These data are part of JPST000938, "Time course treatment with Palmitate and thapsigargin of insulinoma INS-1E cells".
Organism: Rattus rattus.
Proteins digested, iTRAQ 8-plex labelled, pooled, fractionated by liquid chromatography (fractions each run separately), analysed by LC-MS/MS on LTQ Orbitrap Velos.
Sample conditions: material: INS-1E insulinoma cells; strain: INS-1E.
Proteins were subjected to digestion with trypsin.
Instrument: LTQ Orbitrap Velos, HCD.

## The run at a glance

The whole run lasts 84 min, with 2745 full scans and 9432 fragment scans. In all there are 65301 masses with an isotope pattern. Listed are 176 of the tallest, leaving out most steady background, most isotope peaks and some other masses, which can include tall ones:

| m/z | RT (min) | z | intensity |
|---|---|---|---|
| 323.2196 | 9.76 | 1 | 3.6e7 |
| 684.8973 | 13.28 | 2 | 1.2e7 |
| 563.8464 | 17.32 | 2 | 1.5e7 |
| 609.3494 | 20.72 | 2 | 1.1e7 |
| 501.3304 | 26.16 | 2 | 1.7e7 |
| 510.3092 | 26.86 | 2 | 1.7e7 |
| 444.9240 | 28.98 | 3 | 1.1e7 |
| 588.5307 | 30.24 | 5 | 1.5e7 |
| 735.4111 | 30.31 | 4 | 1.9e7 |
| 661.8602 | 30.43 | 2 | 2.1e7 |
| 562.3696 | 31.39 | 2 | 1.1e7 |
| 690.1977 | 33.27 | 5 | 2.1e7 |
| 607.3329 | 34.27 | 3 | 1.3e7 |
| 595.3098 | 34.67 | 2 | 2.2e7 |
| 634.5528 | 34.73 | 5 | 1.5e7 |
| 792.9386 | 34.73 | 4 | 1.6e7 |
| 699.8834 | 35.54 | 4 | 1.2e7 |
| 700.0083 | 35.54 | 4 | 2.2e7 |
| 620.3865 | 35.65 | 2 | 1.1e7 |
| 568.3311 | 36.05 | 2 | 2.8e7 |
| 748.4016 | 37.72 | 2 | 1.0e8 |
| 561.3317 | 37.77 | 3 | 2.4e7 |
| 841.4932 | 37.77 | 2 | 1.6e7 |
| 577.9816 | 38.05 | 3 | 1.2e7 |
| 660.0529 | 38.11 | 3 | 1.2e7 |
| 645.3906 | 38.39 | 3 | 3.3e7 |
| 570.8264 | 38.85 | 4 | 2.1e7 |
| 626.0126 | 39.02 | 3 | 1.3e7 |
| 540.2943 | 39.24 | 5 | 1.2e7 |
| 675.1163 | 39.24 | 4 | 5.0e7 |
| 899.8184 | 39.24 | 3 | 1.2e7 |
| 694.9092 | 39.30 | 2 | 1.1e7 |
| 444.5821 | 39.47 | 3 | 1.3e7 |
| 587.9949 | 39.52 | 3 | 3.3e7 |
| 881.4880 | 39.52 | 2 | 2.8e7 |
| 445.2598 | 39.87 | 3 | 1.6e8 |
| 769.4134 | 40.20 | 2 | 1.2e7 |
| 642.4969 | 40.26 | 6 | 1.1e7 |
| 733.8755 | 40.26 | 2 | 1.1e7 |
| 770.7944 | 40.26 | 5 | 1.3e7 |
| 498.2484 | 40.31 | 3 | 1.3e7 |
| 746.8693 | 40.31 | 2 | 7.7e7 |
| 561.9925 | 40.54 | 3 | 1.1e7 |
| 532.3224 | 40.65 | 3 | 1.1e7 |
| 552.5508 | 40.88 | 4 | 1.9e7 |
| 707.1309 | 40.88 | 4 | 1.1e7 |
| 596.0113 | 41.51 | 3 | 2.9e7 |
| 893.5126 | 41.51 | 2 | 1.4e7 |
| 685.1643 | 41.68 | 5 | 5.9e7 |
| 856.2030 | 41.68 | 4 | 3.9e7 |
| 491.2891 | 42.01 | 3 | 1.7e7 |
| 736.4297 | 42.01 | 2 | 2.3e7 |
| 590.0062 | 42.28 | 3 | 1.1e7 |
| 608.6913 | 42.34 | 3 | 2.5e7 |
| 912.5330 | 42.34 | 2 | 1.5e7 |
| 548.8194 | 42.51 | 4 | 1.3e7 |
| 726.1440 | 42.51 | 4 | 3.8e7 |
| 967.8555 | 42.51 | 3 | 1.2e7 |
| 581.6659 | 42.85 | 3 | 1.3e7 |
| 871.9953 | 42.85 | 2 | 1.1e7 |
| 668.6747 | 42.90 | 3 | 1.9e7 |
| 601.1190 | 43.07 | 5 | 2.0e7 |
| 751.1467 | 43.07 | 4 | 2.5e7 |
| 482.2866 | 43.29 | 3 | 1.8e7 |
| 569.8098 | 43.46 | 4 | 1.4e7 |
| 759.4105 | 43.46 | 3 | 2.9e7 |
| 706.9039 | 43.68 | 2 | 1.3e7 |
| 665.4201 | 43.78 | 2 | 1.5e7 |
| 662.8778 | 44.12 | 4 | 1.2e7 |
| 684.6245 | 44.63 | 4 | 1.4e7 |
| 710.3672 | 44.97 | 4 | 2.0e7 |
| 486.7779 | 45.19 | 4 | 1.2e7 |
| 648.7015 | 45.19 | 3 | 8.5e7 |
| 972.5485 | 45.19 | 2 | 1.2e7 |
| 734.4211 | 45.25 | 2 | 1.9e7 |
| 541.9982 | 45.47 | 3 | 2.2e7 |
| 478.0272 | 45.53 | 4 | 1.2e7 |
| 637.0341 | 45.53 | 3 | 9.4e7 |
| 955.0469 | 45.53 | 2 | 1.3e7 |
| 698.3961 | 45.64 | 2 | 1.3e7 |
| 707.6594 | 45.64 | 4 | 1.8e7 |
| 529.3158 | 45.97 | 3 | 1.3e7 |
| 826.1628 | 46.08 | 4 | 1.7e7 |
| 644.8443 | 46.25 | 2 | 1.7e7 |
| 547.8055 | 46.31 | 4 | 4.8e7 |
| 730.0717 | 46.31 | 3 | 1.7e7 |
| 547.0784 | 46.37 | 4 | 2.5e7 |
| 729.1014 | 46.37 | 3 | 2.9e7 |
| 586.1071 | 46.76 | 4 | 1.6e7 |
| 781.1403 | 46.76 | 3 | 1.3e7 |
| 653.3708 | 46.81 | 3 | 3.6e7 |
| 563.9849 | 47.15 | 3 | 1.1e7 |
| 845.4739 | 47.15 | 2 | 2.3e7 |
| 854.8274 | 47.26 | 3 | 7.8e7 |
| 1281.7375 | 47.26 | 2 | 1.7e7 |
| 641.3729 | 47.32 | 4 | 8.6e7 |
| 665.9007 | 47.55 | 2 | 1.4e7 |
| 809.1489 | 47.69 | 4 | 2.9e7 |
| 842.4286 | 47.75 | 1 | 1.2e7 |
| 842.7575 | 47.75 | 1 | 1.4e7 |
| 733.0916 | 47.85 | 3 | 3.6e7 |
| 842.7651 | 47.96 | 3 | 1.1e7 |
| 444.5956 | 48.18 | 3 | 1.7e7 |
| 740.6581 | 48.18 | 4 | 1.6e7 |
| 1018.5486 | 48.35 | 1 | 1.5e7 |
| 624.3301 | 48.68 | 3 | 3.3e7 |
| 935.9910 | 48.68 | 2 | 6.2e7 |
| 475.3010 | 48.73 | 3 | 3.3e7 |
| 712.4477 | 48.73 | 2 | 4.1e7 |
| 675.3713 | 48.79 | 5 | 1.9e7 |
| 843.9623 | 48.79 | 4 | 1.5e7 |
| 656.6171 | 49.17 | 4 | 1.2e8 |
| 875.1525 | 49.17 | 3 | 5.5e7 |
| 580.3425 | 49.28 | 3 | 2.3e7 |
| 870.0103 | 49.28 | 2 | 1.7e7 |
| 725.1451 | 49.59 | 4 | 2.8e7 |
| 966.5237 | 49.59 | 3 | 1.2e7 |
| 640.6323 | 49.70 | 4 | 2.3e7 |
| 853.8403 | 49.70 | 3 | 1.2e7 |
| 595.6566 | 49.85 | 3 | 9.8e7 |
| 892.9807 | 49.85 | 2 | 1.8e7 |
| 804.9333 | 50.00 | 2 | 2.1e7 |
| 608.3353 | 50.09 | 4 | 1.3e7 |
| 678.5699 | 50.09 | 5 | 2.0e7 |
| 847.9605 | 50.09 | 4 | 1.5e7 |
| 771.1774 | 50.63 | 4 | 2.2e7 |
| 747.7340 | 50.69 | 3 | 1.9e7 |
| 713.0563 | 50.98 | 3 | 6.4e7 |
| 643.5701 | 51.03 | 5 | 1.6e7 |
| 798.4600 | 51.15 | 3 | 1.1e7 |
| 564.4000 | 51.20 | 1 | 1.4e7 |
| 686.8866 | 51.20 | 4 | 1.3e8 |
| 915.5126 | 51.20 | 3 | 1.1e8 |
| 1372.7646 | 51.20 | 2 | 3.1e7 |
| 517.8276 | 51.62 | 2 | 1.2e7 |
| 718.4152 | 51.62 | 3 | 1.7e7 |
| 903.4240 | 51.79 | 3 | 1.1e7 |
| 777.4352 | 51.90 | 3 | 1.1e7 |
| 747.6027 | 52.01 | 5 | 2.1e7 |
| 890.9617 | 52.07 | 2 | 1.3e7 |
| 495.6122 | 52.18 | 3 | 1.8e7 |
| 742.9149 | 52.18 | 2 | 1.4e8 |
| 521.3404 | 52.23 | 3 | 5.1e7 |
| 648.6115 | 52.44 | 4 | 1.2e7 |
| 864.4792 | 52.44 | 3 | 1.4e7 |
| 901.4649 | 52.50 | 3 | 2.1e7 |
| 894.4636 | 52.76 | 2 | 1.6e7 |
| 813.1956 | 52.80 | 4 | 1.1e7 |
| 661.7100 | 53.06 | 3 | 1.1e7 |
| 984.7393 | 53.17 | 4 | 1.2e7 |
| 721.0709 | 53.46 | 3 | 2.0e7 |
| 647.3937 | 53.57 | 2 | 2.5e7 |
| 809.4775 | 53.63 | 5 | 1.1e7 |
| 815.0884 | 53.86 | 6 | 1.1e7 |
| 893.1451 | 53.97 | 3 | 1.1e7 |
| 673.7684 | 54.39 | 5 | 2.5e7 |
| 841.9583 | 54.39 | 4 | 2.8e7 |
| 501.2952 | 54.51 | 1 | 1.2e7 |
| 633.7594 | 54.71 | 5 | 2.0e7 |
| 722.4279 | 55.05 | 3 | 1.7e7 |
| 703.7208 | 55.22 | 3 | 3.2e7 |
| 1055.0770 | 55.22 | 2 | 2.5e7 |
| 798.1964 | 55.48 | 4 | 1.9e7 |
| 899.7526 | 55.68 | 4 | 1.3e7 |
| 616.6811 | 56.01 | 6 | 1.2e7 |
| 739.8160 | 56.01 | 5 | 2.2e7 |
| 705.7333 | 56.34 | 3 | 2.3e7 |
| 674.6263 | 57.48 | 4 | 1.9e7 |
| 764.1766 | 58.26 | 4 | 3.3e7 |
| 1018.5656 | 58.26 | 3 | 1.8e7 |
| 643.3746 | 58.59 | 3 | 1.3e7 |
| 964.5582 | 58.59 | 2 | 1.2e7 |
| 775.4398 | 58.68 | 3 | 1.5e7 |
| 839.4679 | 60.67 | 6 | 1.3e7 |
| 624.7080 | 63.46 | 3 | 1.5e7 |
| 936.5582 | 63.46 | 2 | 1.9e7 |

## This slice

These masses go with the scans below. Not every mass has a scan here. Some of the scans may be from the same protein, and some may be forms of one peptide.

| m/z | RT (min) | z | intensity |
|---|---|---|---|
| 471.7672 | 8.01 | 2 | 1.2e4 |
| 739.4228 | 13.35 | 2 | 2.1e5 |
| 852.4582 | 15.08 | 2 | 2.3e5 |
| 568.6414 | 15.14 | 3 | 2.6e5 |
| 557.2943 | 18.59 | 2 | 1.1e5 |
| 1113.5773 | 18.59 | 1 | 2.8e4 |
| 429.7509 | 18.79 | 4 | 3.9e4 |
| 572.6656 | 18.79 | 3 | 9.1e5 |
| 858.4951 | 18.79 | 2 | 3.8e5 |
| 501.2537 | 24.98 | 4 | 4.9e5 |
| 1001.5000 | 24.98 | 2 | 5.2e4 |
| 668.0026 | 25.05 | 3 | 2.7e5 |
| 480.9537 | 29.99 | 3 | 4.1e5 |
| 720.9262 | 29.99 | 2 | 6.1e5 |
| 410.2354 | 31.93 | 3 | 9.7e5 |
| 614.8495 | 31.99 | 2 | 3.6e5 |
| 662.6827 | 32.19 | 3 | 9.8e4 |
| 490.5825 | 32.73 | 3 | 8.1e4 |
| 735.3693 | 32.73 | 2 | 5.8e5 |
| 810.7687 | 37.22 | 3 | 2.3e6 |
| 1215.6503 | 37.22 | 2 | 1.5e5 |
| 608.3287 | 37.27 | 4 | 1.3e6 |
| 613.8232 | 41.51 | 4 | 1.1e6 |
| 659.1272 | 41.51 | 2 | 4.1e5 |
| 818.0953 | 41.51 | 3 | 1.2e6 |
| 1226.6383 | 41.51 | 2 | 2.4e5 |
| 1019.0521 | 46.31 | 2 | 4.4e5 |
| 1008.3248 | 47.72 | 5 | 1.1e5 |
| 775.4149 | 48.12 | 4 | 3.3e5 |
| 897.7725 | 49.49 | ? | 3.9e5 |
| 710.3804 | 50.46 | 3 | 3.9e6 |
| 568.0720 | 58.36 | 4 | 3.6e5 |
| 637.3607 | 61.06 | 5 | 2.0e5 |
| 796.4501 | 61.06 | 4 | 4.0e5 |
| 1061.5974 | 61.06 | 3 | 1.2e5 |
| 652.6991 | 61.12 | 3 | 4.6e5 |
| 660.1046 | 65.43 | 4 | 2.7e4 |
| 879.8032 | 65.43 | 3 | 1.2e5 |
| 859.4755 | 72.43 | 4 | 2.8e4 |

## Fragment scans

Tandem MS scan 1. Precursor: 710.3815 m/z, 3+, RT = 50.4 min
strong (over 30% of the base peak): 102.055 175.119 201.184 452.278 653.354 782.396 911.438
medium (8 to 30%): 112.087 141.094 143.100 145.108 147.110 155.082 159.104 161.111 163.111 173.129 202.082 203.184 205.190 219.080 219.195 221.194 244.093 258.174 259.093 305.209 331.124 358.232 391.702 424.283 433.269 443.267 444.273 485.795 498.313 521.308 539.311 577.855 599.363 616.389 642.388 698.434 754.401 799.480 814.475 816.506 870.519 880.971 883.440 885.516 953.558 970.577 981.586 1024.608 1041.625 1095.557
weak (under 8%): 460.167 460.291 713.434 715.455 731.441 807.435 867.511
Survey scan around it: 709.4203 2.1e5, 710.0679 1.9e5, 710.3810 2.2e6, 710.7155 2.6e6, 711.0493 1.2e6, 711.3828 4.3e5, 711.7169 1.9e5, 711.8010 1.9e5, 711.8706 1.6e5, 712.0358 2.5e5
Best match: (itraq8)-FSNEEIAM(ox)ATVTALRR
Reliability: 99%
From: Fructose-bisphosphate aldolase A (Aldoa, P05065, Rattus norvegicus)
Peak assignments: 175.119: y1; 258.174: y4++; 616.389: y5; 715.455: y6; 358.232: y6++; 816.506: y7; 444.273: y8++; 452.278: b1; 539.311: b2; 653.354: b3; 782.396: b4; 911.438: b5; 1095.557: b7; 498.313: y4-NH3; 599.363: y5-NH3; 698.434: y6-NH3; 799.480: y7-NH3; 870.519: y8-NH3; 970.577: y9-CH4SO; 1041.625: y10-CH4SO; 424.283: a1; 754.401: a4; 883.440: a5; 202.082: SN internal; 219.080: AM(ox) internal; 244.093: NE internal; 259.093: EE internal; 331.124: SNE internal; 460.167: SNEE internal; 102.055: imm E; 112.087: imm R-NH3; 305.209: tag ion

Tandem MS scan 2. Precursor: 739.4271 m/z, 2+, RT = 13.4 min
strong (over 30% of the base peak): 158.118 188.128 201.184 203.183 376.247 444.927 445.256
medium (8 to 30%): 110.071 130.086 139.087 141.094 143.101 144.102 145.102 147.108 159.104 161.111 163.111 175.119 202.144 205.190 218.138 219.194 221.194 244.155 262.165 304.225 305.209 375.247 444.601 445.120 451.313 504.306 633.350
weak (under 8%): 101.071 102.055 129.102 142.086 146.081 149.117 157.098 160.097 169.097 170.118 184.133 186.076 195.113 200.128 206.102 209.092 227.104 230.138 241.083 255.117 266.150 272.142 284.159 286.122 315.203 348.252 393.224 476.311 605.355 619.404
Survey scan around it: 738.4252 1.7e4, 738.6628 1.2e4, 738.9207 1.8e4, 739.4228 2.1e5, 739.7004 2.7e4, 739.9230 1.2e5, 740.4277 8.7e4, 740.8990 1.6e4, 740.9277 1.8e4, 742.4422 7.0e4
Best match: (itraq8)-AQEEPPAK(itraq8)
Reliability: 90%
From: Apoptotic chromatin condensation inducer in the nucleus (Acin1, E9PST5, Rattus norvegicus)
Peak assignments: 451.313: y1; 619.404: y3; 376.247: b1; 504.306: b2; 633.350: b3; 348.252: a1; 476.311: a2; 605.355: a3; 101.071: imm Q; 102.055: imm E; 305.209: tag ion

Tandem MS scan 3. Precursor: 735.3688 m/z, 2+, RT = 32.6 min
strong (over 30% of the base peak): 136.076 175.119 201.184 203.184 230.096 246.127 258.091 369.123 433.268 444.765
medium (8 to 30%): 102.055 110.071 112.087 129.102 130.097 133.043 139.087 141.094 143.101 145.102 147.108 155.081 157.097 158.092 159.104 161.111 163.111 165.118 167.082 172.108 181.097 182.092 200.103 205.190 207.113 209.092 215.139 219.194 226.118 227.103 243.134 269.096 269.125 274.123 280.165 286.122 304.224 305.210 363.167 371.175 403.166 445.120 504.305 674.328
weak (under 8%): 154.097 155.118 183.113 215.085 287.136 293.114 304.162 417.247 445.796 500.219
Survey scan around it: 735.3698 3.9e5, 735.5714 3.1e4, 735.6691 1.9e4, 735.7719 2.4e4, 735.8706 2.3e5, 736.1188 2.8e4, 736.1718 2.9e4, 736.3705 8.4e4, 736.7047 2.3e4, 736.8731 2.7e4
Best match: (itraq8)-QAYEPC(cam)LER
Reliability: 99%
From: Unconventional myosin-Ib (Myo1b, Q05096, Rattus norvegicus)
Peak assignments: 175.119: y1; 304.162: y2; 417.247: y3; 674.328: y5; 433.268: b1; 504.305: b2; 158.092: y1-NH3; 287.136: y2-NH3; 371.175: PC(cam)L internal; 403.166: C(cam)LE internal; 500.219: EPC(cam)L internal; 102.055: imm E; 112.087: imm R-NH3; 133.043: imm C(cam); 136.076: imm Y; 305.210: tag ion

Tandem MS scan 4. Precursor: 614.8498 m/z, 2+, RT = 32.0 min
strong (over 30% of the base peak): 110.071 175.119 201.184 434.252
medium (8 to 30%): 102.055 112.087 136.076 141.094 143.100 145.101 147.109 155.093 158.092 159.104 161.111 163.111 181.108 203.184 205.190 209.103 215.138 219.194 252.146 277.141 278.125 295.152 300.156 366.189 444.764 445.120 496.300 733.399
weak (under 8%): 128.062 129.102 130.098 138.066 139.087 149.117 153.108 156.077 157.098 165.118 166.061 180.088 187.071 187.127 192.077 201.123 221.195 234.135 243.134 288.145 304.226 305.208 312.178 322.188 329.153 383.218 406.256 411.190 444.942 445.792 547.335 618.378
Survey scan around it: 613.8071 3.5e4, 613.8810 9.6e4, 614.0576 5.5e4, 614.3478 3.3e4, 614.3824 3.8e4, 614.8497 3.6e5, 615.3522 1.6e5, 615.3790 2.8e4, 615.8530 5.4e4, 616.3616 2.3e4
Best match: (itraq8)-ELADIAHR
Reliability: 99%
From: Fructose-bisphosphate aldolase A (Aldoa, P05065, Rattus norvegicus)
Peak assignments: 175.119: y1; 312.178: y2; 383.218: y3; 496.300: y4; 434.252: b1; 547.335: b2; 618.378: b3; 733.399: b4; 158.092: y1-NH3; 295.152: y2-NH3; 366.189: y3-NH3; 406.256: a1; 300.156: LAD internal; 322.188: IAH internal; 102.055: imm E; 110.071: imm H; 112.087: imm R-NH3; 305.208: tag ion

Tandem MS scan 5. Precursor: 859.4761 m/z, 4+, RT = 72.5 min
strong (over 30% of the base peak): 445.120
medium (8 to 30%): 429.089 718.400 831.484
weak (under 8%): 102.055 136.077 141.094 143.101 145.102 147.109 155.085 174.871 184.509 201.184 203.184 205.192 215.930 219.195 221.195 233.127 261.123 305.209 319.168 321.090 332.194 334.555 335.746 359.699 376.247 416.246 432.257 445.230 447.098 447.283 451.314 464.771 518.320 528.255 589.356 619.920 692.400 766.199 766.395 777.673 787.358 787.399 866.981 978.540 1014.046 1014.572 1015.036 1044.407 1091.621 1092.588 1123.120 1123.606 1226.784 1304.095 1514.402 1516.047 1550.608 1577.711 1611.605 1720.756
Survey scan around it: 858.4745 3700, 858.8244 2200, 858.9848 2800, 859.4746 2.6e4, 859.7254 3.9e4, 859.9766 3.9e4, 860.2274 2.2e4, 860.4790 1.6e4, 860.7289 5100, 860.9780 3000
Best match: (itraq8)-AAAAELPYVFAAPESFEELK(itraq8)FLLSGR
Reliability: 99%
From: Similar to 2610033H07Rik protein (Predicted), isoform CRA_b (Nop14, A6IK19, Rattus norvegicus)
Peak assignments: 319.168: y3; 432.257: y4; 692.400: y6; 978.540: y14++; 1014.046: y15++; 1123.120: y17++; 376.247: b1; 447.283: b2; 518.320: b3; 589.356: b4; 718.400: b5; 831.484: b6; 1091.621: b8; 102.055: imm E; 136.077: imm Y; 305.209: tag ion; 1123.606: y17++ isotope

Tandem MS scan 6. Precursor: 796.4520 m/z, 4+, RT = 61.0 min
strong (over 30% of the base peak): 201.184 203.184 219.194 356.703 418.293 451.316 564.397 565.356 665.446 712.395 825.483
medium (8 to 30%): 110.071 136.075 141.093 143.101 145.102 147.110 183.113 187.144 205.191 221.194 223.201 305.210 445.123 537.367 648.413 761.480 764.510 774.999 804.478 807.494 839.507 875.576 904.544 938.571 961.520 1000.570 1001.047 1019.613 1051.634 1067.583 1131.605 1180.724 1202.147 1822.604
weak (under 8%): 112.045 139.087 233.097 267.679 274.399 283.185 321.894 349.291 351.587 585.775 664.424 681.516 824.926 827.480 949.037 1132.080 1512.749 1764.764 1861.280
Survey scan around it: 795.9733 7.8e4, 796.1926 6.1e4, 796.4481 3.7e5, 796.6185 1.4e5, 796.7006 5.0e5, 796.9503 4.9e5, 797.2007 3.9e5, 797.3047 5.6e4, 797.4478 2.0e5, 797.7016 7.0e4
Best match: (itraq8)-LFM(ox)LLLEK(itraq8)EEQM(ox)DGTVTLK(itraq8)
Reliability: 99%
From: Damage-specific DNA binding protein 1 (Ddb1, A0ABK0LHY0, Rattus norvegicus)
Peak assignments: 451.316: y1; 564.397: y2; 665.446: y3; 764.510: y4; 418.293: b1; 565.356: b2; 712.395: b3; 825.483: b4; 938.571: b5; 1051.634: b6; 648.413: y3-NH3; 1019.613: y7-H2O; 761.480: b4-CH4SO; 537.367: a2; 804.478: LEK(itraq8)E internal; 305.210: tag ion

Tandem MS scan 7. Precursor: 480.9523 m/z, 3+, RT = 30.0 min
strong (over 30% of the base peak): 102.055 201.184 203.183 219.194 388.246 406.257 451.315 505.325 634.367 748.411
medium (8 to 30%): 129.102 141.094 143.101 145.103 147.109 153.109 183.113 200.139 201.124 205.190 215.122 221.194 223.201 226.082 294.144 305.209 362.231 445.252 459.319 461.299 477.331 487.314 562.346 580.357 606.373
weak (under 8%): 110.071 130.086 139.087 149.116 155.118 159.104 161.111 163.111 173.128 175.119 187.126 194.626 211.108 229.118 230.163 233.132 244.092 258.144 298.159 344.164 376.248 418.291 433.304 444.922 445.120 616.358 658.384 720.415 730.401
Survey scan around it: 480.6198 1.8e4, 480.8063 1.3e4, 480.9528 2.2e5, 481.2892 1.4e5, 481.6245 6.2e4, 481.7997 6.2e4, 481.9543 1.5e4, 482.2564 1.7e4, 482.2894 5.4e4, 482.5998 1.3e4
Best match: (itraq8)-TVENLEK(itraq8)
Reliability: 99%
From: Cytosolic purine 5'-nucleotidase (Nt5c2, D3ZMY7, Rattus norvegicus)
Peak assignments: 451.315: y1; 580.357: y2; 406.257: b1; 505.325: b2; 634.367: b3; 748.411: b4; 433.304: y1-H2O; 562.346: y2-H2O; 487.314: b2-H2O; 616.358: b3-H2O; 730.401: b4-H2O; 477.331: a2; 606.373: a3; 720.415: a4; 102.055: imm E; 305.209: tag ion

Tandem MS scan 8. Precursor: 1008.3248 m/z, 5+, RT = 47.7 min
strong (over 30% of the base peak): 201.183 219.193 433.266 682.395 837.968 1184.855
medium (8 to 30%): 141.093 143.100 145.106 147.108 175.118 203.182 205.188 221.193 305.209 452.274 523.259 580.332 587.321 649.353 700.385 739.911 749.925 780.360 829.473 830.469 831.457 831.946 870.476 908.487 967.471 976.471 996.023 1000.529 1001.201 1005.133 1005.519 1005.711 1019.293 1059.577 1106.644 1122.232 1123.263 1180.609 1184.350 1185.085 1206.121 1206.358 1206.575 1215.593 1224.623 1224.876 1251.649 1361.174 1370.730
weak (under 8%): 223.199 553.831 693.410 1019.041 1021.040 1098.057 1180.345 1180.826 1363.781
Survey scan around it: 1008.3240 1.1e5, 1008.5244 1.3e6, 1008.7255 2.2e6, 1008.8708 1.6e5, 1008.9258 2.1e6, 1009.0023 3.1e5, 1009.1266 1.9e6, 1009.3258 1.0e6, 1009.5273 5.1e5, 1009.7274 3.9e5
Best match: no peptide assigned

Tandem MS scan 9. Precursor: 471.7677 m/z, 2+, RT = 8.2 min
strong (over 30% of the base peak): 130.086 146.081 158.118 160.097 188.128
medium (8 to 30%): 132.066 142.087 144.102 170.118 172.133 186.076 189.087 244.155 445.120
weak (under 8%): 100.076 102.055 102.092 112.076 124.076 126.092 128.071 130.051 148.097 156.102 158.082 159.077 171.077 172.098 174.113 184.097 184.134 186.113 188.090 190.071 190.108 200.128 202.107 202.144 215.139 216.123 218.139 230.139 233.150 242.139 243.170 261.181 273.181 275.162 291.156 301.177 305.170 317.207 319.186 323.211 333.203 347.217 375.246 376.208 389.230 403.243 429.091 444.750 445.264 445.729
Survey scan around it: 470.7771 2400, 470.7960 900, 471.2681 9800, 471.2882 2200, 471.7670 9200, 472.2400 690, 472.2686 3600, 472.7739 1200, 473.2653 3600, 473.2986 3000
Best match: no reliable match

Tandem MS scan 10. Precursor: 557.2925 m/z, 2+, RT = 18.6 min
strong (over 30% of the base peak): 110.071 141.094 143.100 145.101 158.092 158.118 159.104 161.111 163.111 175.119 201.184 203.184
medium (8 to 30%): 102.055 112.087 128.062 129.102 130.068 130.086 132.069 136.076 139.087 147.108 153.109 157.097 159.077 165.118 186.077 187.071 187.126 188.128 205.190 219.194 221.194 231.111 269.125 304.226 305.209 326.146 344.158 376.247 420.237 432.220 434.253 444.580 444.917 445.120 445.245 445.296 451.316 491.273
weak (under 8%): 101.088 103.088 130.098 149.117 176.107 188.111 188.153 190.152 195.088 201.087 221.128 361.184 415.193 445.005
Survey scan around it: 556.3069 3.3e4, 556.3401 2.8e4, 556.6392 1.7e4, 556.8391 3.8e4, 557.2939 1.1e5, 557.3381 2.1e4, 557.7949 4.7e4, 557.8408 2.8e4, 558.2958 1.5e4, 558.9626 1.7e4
Best match: (itraq8)-FTEAGER
Reliability: 90%
From: Large ribosomal subunit protein uL24m (Mrpl24, Q66H47, Rattus norvegicus)
Peak assignments: 175.119: y1; 361.184: y3; 432.220: y4; 158.092: y1-NH3; 344.158: y3-NH3; 415.193: y4-NH3; 102.055: imm E; 112.087: imm R-NH3; 305.209: tag ion

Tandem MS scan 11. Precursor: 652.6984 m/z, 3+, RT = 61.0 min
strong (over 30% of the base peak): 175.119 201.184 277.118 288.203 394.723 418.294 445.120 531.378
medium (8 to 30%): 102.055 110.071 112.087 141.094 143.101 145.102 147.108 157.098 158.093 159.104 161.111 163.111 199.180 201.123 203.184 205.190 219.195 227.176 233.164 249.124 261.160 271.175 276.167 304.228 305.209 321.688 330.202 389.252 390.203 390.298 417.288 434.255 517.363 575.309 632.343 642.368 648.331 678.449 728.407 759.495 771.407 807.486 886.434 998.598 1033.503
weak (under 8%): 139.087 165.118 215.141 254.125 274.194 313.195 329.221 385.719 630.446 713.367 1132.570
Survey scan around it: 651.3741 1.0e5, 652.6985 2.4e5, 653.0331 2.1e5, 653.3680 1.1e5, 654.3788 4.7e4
Best match: (itraq8)-ILFEVFDENRLTR
Reliability: 85%
Close rivals: (itraq8)-LLFEVFDENRLTR (confidence 10%)
From: E3 ubiquitin-protein ligase NEDD4 (Nedd4, Q62940, Rattus norvegicus)
Peak assignments for the first candidate: 175.119: y1; 276.167: y2; 389.252: y3; 330.202: y5++; 394.723: y6++; 575.309: y9++; 713.367: y11++; 418.294: b1; 531.378: b2; 678.449: b3; 807.486: b4; 158.093: y1-NH3; 642.368: y5-NH3; 321.688: y5-NH3++; 771.407: y6-NH3; 385.719: y6-H2O++; 886.434: y7-NH3; 1033.503: y8-NH3; 1132.570: y9-NH3; 390.298: a1; 215.141: LT internal; 233.164: LF-CO internal; 249.124: FE-CO internal; 261.160: LF internal; 277.118: FE internal; 390.203: LFE internal; 102.055: imm E; 112.087: imm R-NH3; 305.209: tag ion

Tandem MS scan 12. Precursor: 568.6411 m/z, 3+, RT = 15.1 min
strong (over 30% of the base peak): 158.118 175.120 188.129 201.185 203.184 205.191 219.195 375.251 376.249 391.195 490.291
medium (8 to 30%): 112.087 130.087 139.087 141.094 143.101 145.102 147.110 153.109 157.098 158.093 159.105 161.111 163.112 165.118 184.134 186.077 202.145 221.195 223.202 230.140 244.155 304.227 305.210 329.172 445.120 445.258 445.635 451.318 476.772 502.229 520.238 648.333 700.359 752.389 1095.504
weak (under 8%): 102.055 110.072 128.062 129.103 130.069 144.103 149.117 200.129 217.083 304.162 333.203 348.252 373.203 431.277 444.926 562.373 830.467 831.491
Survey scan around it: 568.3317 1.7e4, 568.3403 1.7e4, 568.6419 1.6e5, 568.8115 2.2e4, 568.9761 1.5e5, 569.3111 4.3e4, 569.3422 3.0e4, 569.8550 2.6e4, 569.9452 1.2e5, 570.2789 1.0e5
Best match: (itraq8)-ANFDK(itraq8)ESER
Reliability: 99%
From: Importin subunit beta-1 (Kpnb1, P52296, Rattus norvegicus)
Peak assignments: 175.120: y1; 304.162: y2; 391.195: y3; 520.238: y4; 476.772: y5++; 376.249: b1; 490.291: b2; 752.389: b4; 158.093: y1-NH3; 502.229: y4-H2O; 348.252: a1; 102.055: imm E; 112.087: imm R-NH3; 305.210: tag ion

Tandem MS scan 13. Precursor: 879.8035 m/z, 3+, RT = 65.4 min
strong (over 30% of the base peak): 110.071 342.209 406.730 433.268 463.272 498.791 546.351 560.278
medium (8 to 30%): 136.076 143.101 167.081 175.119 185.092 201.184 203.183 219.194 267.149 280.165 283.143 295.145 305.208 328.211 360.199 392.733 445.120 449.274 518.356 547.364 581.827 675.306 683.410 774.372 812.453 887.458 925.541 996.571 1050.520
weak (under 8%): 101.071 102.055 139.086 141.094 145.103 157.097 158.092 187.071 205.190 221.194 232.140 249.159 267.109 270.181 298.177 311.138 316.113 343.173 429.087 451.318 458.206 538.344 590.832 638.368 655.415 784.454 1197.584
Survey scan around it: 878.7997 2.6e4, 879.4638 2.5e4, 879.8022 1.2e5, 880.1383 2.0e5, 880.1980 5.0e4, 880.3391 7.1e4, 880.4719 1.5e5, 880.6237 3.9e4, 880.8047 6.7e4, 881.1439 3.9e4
Best match: (itraq8)-QLHELAPSIFFYLVDAEQGR
Reliability: 99%
From: ER membrane protein complex subunit 1 (Emc1, A0A8I5ZYA8, Rattus norvegicus)
Peak assignments: 175.119: y1; 232.140: y2; 360.199: y3; 560.278: y5; 675.306: y6; 774.372: y7; 887.458: y8; 1050.520: y9; 1197.584: y10; 433.268: b1; 546.351: b2; 683.410: b3; 342.209: b3++; 812.453: b4; 406.730: b4++; 925.541: b5; 463.272: b5++; 996.571: b6; 498.791: b6++; 590.832: b8++; 158.092: y1-NH3; 343.173: y3-NH3; 581.827: b8-H2O++; 638.368: b9-H2O++; 518.356: a2; 655.415: a3; 784.454: a4; 157.097: PS-CO internal; 167.081: PS-H2O internal; 185.092: PS internal; 187.071: DA internal; 267.109: HE internal; 267.149: FF-CO internal; 280.165: PSI-H2O internal; 283.143: FY-CO internal; 295.145: FF internal; 298.177: PSI internal; 311.138: FY internal; 316.113: DAE internal; 458.206: FFY internal; 101.071: imm Q; 102.055: imm E; 110.071: imm H; 136.076: imm Y; 305.208: tag ion; 547.364: b2 isotope

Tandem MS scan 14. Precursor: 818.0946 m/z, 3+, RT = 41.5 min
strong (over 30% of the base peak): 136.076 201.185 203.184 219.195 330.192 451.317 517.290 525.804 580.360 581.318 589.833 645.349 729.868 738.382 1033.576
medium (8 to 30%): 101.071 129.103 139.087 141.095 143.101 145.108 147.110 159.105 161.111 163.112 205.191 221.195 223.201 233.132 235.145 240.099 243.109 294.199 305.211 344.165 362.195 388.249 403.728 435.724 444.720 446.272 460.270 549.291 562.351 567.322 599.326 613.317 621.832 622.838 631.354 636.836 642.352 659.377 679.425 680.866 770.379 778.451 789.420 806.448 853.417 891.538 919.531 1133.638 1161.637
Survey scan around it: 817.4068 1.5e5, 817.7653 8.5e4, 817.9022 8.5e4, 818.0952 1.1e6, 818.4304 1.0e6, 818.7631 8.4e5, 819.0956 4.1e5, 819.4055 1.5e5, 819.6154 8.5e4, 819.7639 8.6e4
Best match: (itraq8)-M(ox)RDFINQQADAYVEK(itraq8)
Reliability: 99%
From: Secretogranin-3 (Scg3, P47868, Rattus norvegicus)
Peak assignments: 451.317: y1; 580.360: y2; 679.425: y3; 362.195: b3++; 435.724: b4++; 549.291: b6++; 613.317: b7++; 770.379: b10++; 562.351: y2-H2O; 659.377: b3-CH4SO; 806.448: b4-CH4SO; 853.417: b4-NH3; 919.531: b5-CH4SO; 1033.576: b6-CH4SO; 1161.637: b7-CH4SO; 101.071: imm Q; 136.076: imm Y; 305.211: tag ion

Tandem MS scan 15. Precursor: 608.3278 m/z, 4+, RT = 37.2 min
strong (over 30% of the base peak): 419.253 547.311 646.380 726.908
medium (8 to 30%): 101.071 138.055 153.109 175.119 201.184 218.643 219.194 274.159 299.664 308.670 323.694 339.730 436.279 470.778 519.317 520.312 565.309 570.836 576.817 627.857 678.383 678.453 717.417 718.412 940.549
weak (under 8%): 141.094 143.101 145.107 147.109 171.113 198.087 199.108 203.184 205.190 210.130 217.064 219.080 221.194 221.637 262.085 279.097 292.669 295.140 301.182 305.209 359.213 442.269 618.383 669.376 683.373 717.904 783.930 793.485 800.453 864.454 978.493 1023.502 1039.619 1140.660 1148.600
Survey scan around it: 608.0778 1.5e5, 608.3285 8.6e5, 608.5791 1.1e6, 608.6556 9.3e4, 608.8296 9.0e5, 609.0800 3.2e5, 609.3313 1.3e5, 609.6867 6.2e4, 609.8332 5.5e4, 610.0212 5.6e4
Best match: (itraq8)-NQVAM(ox)NPTNTVFDAK(itraq8)R
Reliability: 99%
From: Heat shock cognate 71 kDa protein (Hspa8, P63018, Rattus norvegicus)
Peak assignments: 175.119: y1; 678.453: y3; 339.730: y3++; 793.485: y4; 940.549: y5; 470.778: y5++; 1039.619: y6; 520.312: y6++; 1140.660: y7; 570.836: y7++; 627.857: y8++; 678.383: y9++; 726.908: y10++; 783.930: y11++; 419.253: b1; 547.311: b2; 646.380: b3; 717.417: b4; 864.454: b5; 978.493: b6; 669.376: y9-H2O++; 717.904: y10-H2O++; 800.453: b5-CH4SO; 519.317: a2; 618.383: a3; 171.113: VA internal; 199.108: PT internal; 219.080: AM(ox) internal; 262.085: M(ox)N internal; 101.071: imm Q; 305.209: tag ion; 718.412: b4 isotope

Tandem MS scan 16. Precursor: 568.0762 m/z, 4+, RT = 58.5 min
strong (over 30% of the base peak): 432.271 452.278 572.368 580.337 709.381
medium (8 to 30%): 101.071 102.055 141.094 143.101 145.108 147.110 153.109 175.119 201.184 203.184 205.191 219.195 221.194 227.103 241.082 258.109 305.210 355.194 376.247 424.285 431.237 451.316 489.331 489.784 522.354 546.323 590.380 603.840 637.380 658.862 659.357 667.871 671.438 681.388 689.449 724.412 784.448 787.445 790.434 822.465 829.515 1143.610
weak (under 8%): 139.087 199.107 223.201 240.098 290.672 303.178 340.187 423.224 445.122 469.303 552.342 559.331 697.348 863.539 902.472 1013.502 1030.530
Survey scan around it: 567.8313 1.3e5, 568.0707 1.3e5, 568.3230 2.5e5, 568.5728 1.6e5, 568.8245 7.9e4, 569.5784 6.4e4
Best match: (itraq8)-FQELLQDLDK(itraq8)QQR
Reliability: 99%
From: Large ribosomal subunit protein mL64 (Gadd45gip1, Q5XJW2, Rattus norvegicus)
Peak assignments: 175.119: y1; 303.178: y2; 431.237: y3; 863.539: y4; 432.271: y4++; 489.784: y5++; 546.323: y6++; 603.840: y7++; 667.871: y8++; 724.412: y9++; 452.278: b1; 580.337: b2; 709.381: b3; 822.465: b4; 658.862: y8-H2O++; 659.357: y8-NH3++; 424.285: a1; 552.342: a2; 681.388: a3; 240.098: QE-H2O internal; 258.109: QE internal; 101.071: imm Q; 102.055: imm E; 305.210: tag ion
Probably mixed in: (itraq8)-ALTVPELTQQVFDAK(itraq8) [z=4] - 451.316: y1; 489.331: b2; 522.354: y2; 590.380: b3; 637.380: y3; 689.449: b4; 784.448: y4

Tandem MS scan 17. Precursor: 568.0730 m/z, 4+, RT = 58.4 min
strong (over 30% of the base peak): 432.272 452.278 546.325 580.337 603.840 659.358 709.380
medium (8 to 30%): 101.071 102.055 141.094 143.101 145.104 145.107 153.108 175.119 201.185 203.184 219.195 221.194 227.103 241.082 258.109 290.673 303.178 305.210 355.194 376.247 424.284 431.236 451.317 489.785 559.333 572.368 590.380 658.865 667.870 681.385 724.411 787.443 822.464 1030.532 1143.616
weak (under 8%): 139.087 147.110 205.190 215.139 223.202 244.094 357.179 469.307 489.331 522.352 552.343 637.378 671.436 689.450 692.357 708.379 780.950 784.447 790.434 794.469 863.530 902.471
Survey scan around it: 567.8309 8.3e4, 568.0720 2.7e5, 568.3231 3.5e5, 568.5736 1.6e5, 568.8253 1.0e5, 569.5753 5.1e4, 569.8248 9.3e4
Same precursor as scan 16 and at about the same time. Shared peaks include that scan's y3, y4, y4++, y5++, y6++, y7++, y8++ and y9++.
Best match: (itraq8)-FQELLQDLDK(itraq8)QQR
Reliability: 99%
From: Large ribosomal subunit protein mL64 (Gadd45gip1, Q5XJW2, Rattus norvegicus)
Peak assignments: 175.119: y1; 303.178: y2; 431.236: y3; 863.530: y4; 432.272: y4++; 489.785: y5++; 546.325: y6++; 603.840: y7++; 667.870: y8++; 724.411: y9++; 780.950: y10++; 452.278: b1; 580.337: b2; 709.380: b3; 822.464: b4; 658.865: y8-H2O++; 659.358: y8-NH3++; 692.357: b3-NH3; 424.284: a1; 552.343: a2; 681.385: a3; 794.469: a4; 244.094: QD internal; 258.109: QE internal; 357.179: LQD internal; 101.071: imm Q; 102.055: imm E; 305.210: tag ion
Probably mixed in: (itraq8)-ALTVPELTQQVFDAK(itraq8) [z=4] - 451.317: y1; 489.331: b2; 522.352: y2; 590.380: b3; 637.378: y3; 689.450: b4; 784.447: y4

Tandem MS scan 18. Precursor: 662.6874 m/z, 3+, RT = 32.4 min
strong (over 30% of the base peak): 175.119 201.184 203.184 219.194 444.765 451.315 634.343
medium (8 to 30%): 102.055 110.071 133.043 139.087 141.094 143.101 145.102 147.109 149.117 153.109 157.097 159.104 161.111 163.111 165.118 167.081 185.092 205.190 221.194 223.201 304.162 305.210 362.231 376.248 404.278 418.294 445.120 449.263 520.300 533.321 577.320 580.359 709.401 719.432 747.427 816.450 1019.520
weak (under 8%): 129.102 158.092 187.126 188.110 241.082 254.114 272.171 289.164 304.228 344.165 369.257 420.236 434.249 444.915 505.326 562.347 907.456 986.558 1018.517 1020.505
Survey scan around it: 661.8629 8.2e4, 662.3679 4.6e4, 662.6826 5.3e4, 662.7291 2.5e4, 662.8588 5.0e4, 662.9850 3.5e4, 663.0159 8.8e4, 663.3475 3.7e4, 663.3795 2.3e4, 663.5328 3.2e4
Best match: (itraq8)-GSAGGLC(cam)SPSVEEK(itraq8)
Reliability: 99%
From: Bri3 binding protein (Bri3bp, Q5U3Z5, Rattus norvegicus)
Peak assignments: 451.315: y1; 580.359: y2; 709.401: y3; 362.231: b1; 449.263: b2; 520.300: b3; 577.320: b4; 634.343: b5; 747.427: b6; 907.456: b7; 562.347: y2-H2O; 719.432: a6; 102.055: imm E; 133.043: imm C(cam); 305.210: tag ion

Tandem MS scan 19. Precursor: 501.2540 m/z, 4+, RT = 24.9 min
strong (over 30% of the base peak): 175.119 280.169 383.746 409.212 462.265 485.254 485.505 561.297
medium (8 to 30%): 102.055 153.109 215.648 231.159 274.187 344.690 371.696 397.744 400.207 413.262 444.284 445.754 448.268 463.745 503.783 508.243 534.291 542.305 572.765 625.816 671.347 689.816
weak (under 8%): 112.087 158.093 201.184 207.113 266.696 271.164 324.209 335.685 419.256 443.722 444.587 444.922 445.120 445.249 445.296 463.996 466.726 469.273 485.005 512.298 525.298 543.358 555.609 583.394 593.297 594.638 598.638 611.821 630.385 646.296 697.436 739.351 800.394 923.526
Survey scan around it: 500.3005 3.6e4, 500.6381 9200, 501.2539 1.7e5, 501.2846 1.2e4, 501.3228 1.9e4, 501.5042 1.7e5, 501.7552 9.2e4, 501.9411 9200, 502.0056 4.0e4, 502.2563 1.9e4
Best match: (itraq8)-RVSFEM(ox)DEEERVR
Reliability: 99%
From: MICOS complex subunit Mic25 (Chchd6, D4A7N1, Rattus norvegicus)
Peak assignments: 175.119: y1; 274.187: y2; 215.648: y3++; 280.169: y4++; 344.690: y5++; 409.212: y6++; 466.726: y7++; 231.159: b1++; 324.209: b3++; 397.744: b4++; 923.526: b5; 462.265: b5++; 593.297: b7++; 158.093: y1-NH3; 413.262: y3-NH3; 542.305: y4-NH3; 271.164: y4-H2O++; 671.347: y5-NH3; 335.685: y5-H2O++; 800.394: y6-NH3; 400.207: y6-H2O++; 543.358: b2-NH3; 630.385: b3-NH3; 485.254: p-CH4SO++++; 102.055: imm E; 112.087: imm R-NH3; 485.505: p-CH4SO++++ isotope

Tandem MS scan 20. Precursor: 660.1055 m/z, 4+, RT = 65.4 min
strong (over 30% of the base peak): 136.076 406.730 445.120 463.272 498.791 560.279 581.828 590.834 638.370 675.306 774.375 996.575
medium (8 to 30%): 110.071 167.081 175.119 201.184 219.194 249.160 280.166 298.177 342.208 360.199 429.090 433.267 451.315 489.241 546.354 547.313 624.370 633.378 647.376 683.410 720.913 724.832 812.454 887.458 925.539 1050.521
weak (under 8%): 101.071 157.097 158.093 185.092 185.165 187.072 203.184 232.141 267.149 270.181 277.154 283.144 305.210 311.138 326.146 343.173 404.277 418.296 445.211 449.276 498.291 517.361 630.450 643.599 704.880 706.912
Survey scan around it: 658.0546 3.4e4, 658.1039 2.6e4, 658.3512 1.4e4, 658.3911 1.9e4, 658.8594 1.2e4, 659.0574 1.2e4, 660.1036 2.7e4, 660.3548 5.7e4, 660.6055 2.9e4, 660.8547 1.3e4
Same neutral mass as scan 13, in a different charge state and at about the same time. Shared peaks include that scan's y1, y2, y3, y5, y6, y7, y8 and y9.
Best match: (itraq8)-QLHELAPSIFFYLVDAEQGR
Reliability: 99%
From: ER membrane protein complex subunit 1 (Emc1, A0A8I5ZYA8, Rattus norvegicus)
Peak assignments: 175.119: y1; 232.141: y2; 360.199: y3; 489.241: y4; 560.279: y5; 675.306: y6; 774.375: y7; 887.458: y8; 1050.521: y9; 433.267: b1; 546.354: b2; 683.410: b3; 342.208: b3++; 812.454: b4; 406.730: b4++; 925.539: b5; 463.272: b5++; 996.575: b6; 498.791: b6++; 547.313: b7++; 590.834: b8++; 647.376: b9++; 720.913: b10++; 158.093: y1-NH3; 343.173: y3-NH3; 581.828: b8-H2O++; 638.370: b9-H2O++; 157.097: PS-CO internal; 167.081: PS-H2O internal; 185.092: PS internal; 187.072: DA internal; 249.160: YL-CO internal; 277.154: YL internal; 280.166: PSI-H2O internal; 283.144: FY-CO internal; 298.177: PSI internal; 311.138: FY internal; 101.071: imm Q; 110.071: imm H; 136.076: imm Y; 305.210: tag ion

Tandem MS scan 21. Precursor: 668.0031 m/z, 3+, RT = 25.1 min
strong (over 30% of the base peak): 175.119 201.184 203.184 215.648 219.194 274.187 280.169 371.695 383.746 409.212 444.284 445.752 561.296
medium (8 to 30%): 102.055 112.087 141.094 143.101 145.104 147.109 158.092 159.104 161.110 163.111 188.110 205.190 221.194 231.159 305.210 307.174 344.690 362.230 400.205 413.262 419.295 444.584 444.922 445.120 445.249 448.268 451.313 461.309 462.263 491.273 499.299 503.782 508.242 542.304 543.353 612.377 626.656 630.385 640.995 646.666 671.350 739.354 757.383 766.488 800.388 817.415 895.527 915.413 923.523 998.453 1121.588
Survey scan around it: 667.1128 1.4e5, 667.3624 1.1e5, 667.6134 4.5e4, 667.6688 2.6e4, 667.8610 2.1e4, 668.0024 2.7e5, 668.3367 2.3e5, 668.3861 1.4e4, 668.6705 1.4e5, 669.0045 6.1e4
Same neutral mass as scan 19, at another charge and at about the same time. Recurring here: scan 19's b5, b5++, y1, y2, y3++, y4++, y5++ and y6++.
Best match: (itraq8)-RVSFEM(ox)DEEERVR
Reliability: 99%
From: MICOS complex subunit Mic25 (Chchd6, D4A7N1, Rattus norvegicus)
Peak assignments: 175.119: y1; 274.187: y2; 215.648: y3++; 280.169: y4++; 344.690: y5++; 817.415: y6; 409.212: y6++; 461.309: b1; 231.159: b1++; 923.523: b5; 462.263: b5++; 158.092: y1-NH3; 413.262: y3-NH3; 542.304: y4-NH3; 671.350: y5-NH3; 800.388: y6-NH3; 400.205: y6-H2O++; 915.413: y7-NH3; 543.353: b2-NH3; 630.385: b3-NH3; 1121.588: b7-CH4SO; 895.527: a5; 646.666: p-CH4SO+++; 102.055: imm E; 112.087: imm R-NH3; 305.210: tag ion

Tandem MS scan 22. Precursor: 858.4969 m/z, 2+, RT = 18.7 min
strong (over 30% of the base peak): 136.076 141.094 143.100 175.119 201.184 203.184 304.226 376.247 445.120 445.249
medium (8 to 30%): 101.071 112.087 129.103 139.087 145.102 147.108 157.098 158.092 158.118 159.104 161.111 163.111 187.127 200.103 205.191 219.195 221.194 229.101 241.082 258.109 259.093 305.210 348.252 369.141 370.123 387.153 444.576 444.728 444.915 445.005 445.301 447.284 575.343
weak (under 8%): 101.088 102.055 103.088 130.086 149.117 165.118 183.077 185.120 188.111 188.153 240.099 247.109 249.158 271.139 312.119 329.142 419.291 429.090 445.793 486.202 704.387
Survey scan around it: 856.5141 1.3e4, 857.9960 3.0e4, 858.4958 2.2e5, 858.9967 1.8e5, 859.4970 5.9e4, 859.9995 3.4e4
Best match: (itraq8)-AAQEEYIK(itraq8)R
Reliability: 99%
From: Fructose-bisphosphate aldolase A (Aldoa, P05065, Rattus norvegicus)
Peak assignments: 175.119: y1; 376.247: b1; 447.284: b2; 575.343: b3; 704.387: b4; 158.092: y1-NH3; 348.252: a1; 419.291: a2; 329.142: AQE internal; 369.141: QEE-H2O internal; 387.153: QEE internal; 101.071: imm Q; 102.055: imm E; 112.087: imm R-NH3; 136.076: imm Y; 305.210: tag ion

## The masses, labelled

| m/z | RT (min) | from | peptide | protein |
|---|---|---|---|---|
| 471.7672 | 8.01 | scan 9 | unknown | - |
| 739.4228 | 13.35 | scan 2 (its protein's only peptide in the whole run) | (itraq8)-AQEEPPAK(itraq8) | Acin1 (rests on one peptide) |
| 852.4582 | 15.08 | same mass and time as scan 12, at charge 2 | (itraq8)-ANFDK(itraq8)ESER | Kpnb1 |
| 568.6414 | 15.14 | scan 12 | (itraq8)-ANFDK(itraq8)ESER | Kpnb1 |
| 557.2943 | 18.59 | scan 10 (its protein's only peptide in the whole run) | (itraq8)-FTEAGER | Mrpl24 (rests on one peptide) |
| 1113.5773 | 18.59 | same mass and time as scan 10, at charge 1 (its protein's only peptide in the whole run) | (itraq8)-FTEAGER | Mrpl24 (rests on one peptide) |
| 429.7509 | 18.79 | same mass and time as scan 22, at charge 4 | (itraq8)-AAQEEYIK(itraq8)R | Aldoa |
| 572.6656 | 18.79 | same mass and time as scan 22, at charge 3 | (itraq8)-AAQEEYIK(itraq8)R | Aldoa |
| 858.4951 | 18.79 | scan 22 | (itraq8)-AAQEEYIK(itraq8)R | Aldoa |
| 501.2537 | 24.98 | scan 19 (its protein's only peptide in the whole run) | (itraq8)-RVSFEM(ox)DEEERVR | Chchd6 (rests on one peptide) |
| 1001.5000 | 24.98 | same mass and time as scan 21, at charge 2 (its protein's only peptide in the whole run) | (itraq8)-RVSFEM(ox)DEEERVR | Chchd6 (rests on one peptide) |
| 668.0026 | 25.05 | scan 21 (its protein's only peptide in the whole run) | (itraq8)-RVSFEM(ox)DEEERVR | Chchd6 (rests on one peptide) |
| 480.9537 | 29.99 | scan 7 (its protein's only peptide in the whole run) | (itraq8)-TVENLEK(itraq8) | Nt5c2 (rests on one peptide) |
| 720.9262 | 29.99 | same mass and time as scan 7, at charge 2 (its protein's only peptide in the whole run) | (itraq8)-TVENLEK(itraq8) | Nt5c2 (rests on one peptide) |
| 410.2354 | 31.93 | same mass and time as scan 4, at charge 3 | (itraq8)-ELADIAHR | Aldoa |
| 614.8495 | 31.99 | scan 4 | (itraq8)-ELADIAHR | Aldoa |
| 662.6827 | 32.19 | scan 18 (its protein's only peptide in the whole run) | (itraq8)-GSAGGLC(cam)SPSVEEK(itraq8) | Bri3bp (rests on one peptide) |
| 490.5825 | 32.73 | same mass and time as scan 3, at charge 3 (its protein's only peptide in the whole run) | (itraq8)-QAYEPC(cam)LER | Myo1b (rests on one peptide) |
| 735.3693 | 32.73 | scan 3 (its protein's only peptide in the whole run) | (itraq8)-QAYEPC(cam)LER | Myo1b (rests on one peptide) |
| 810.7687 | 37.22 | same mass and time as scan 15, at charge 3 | (itraq8)-NQVAM(ox)NPTNTVFDAK(itraq8)R | Hspa8 |
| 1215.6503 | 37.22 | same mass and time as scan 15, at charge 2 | (itraq8)-NQVAM(ox)NPTNTVFDAK(itraq8)R | Hspa8 |
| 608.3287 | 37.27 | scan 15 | (itraq8)-NQVAM(ox)NPTNTVFDAK(itraq8)R | Hspa8 |
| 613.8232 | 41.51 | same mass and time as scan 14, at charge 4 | (itraq8)-M(ox)RDFINQQADAYVEK(itraq8) | Scg3 |
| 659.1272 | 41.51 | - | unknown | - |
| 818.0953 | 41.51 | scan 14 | (itraq8)-M(ox)RDFINQQADAYVEK(itraq8) | Scg3 |
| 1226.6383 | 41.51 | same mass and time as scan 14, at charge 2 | (itraq8)-M(ox)RDFINQQADAYVEK(itraq8) | Scg3 |
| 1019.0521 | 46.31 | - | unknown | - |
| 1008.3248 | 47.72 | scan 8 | unknown | - |
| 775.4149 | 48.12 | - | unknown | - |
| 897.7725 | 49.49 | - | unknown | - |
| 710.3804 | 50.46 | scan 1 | (itraq8)-FSNEEIAM(ox)ATVTALRR | Aldoa |
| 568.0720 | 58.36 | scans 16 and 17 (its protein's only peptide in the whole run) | (itraq8)-FQELLQDLDK(itraq8)QQR | Gadd45gip1 (rests on one peptide) |
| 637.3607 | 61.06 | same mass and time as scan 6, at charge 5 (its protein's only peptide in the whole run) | (itraq8)-LFM(ox)LLLEK(itraq8)EEQM(ox)DGTVTLK(itraq8) | Ddb1 (rests on one peptide) |
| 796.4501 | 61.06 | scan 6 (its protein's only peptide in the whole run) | (itraq8)-LFM(ox)LLLEK(itraq8)EEQM(ox)DGTVTLK(itraq8) | Ddb1 (rests on one peptide) |
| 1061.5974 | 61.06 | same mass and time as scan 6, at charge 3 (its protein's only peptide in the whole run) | (itraq8)-LFM(ox)LLLEK(itraq8)EEQM(ox)DGTVTLK(itraq8) | Ddb1 (rests on one peptide) |
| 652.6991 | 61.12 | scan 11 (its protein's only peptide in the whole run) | (itraq8)-ILFEVFDENRLTR | Nedd4 (rests on one peptide) |
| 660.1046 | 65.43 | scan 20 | (itraq8)-QLHELAPSIFFYLVDAEQGR | Emc1 |
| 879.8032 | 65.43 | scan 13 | (itraq8)-QLHELAPSIFFYLVDAEQGR | Emc1 |
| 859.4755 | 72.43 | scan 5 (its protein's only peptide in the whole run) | (itraq8)-AAAAELPYVFAAPESFEELK(itraq8)FLLSGR | Nop14 (rests on one peptide) |

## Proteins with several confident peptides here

- Scans 1, 4 and 22: 3 peptides of Fructose-bisphosphate aldolase A (Aldoa, P05065, Rattus norvegicus). These scans cover residues 15-22, 244-259 and 323-331 of its 364 residues.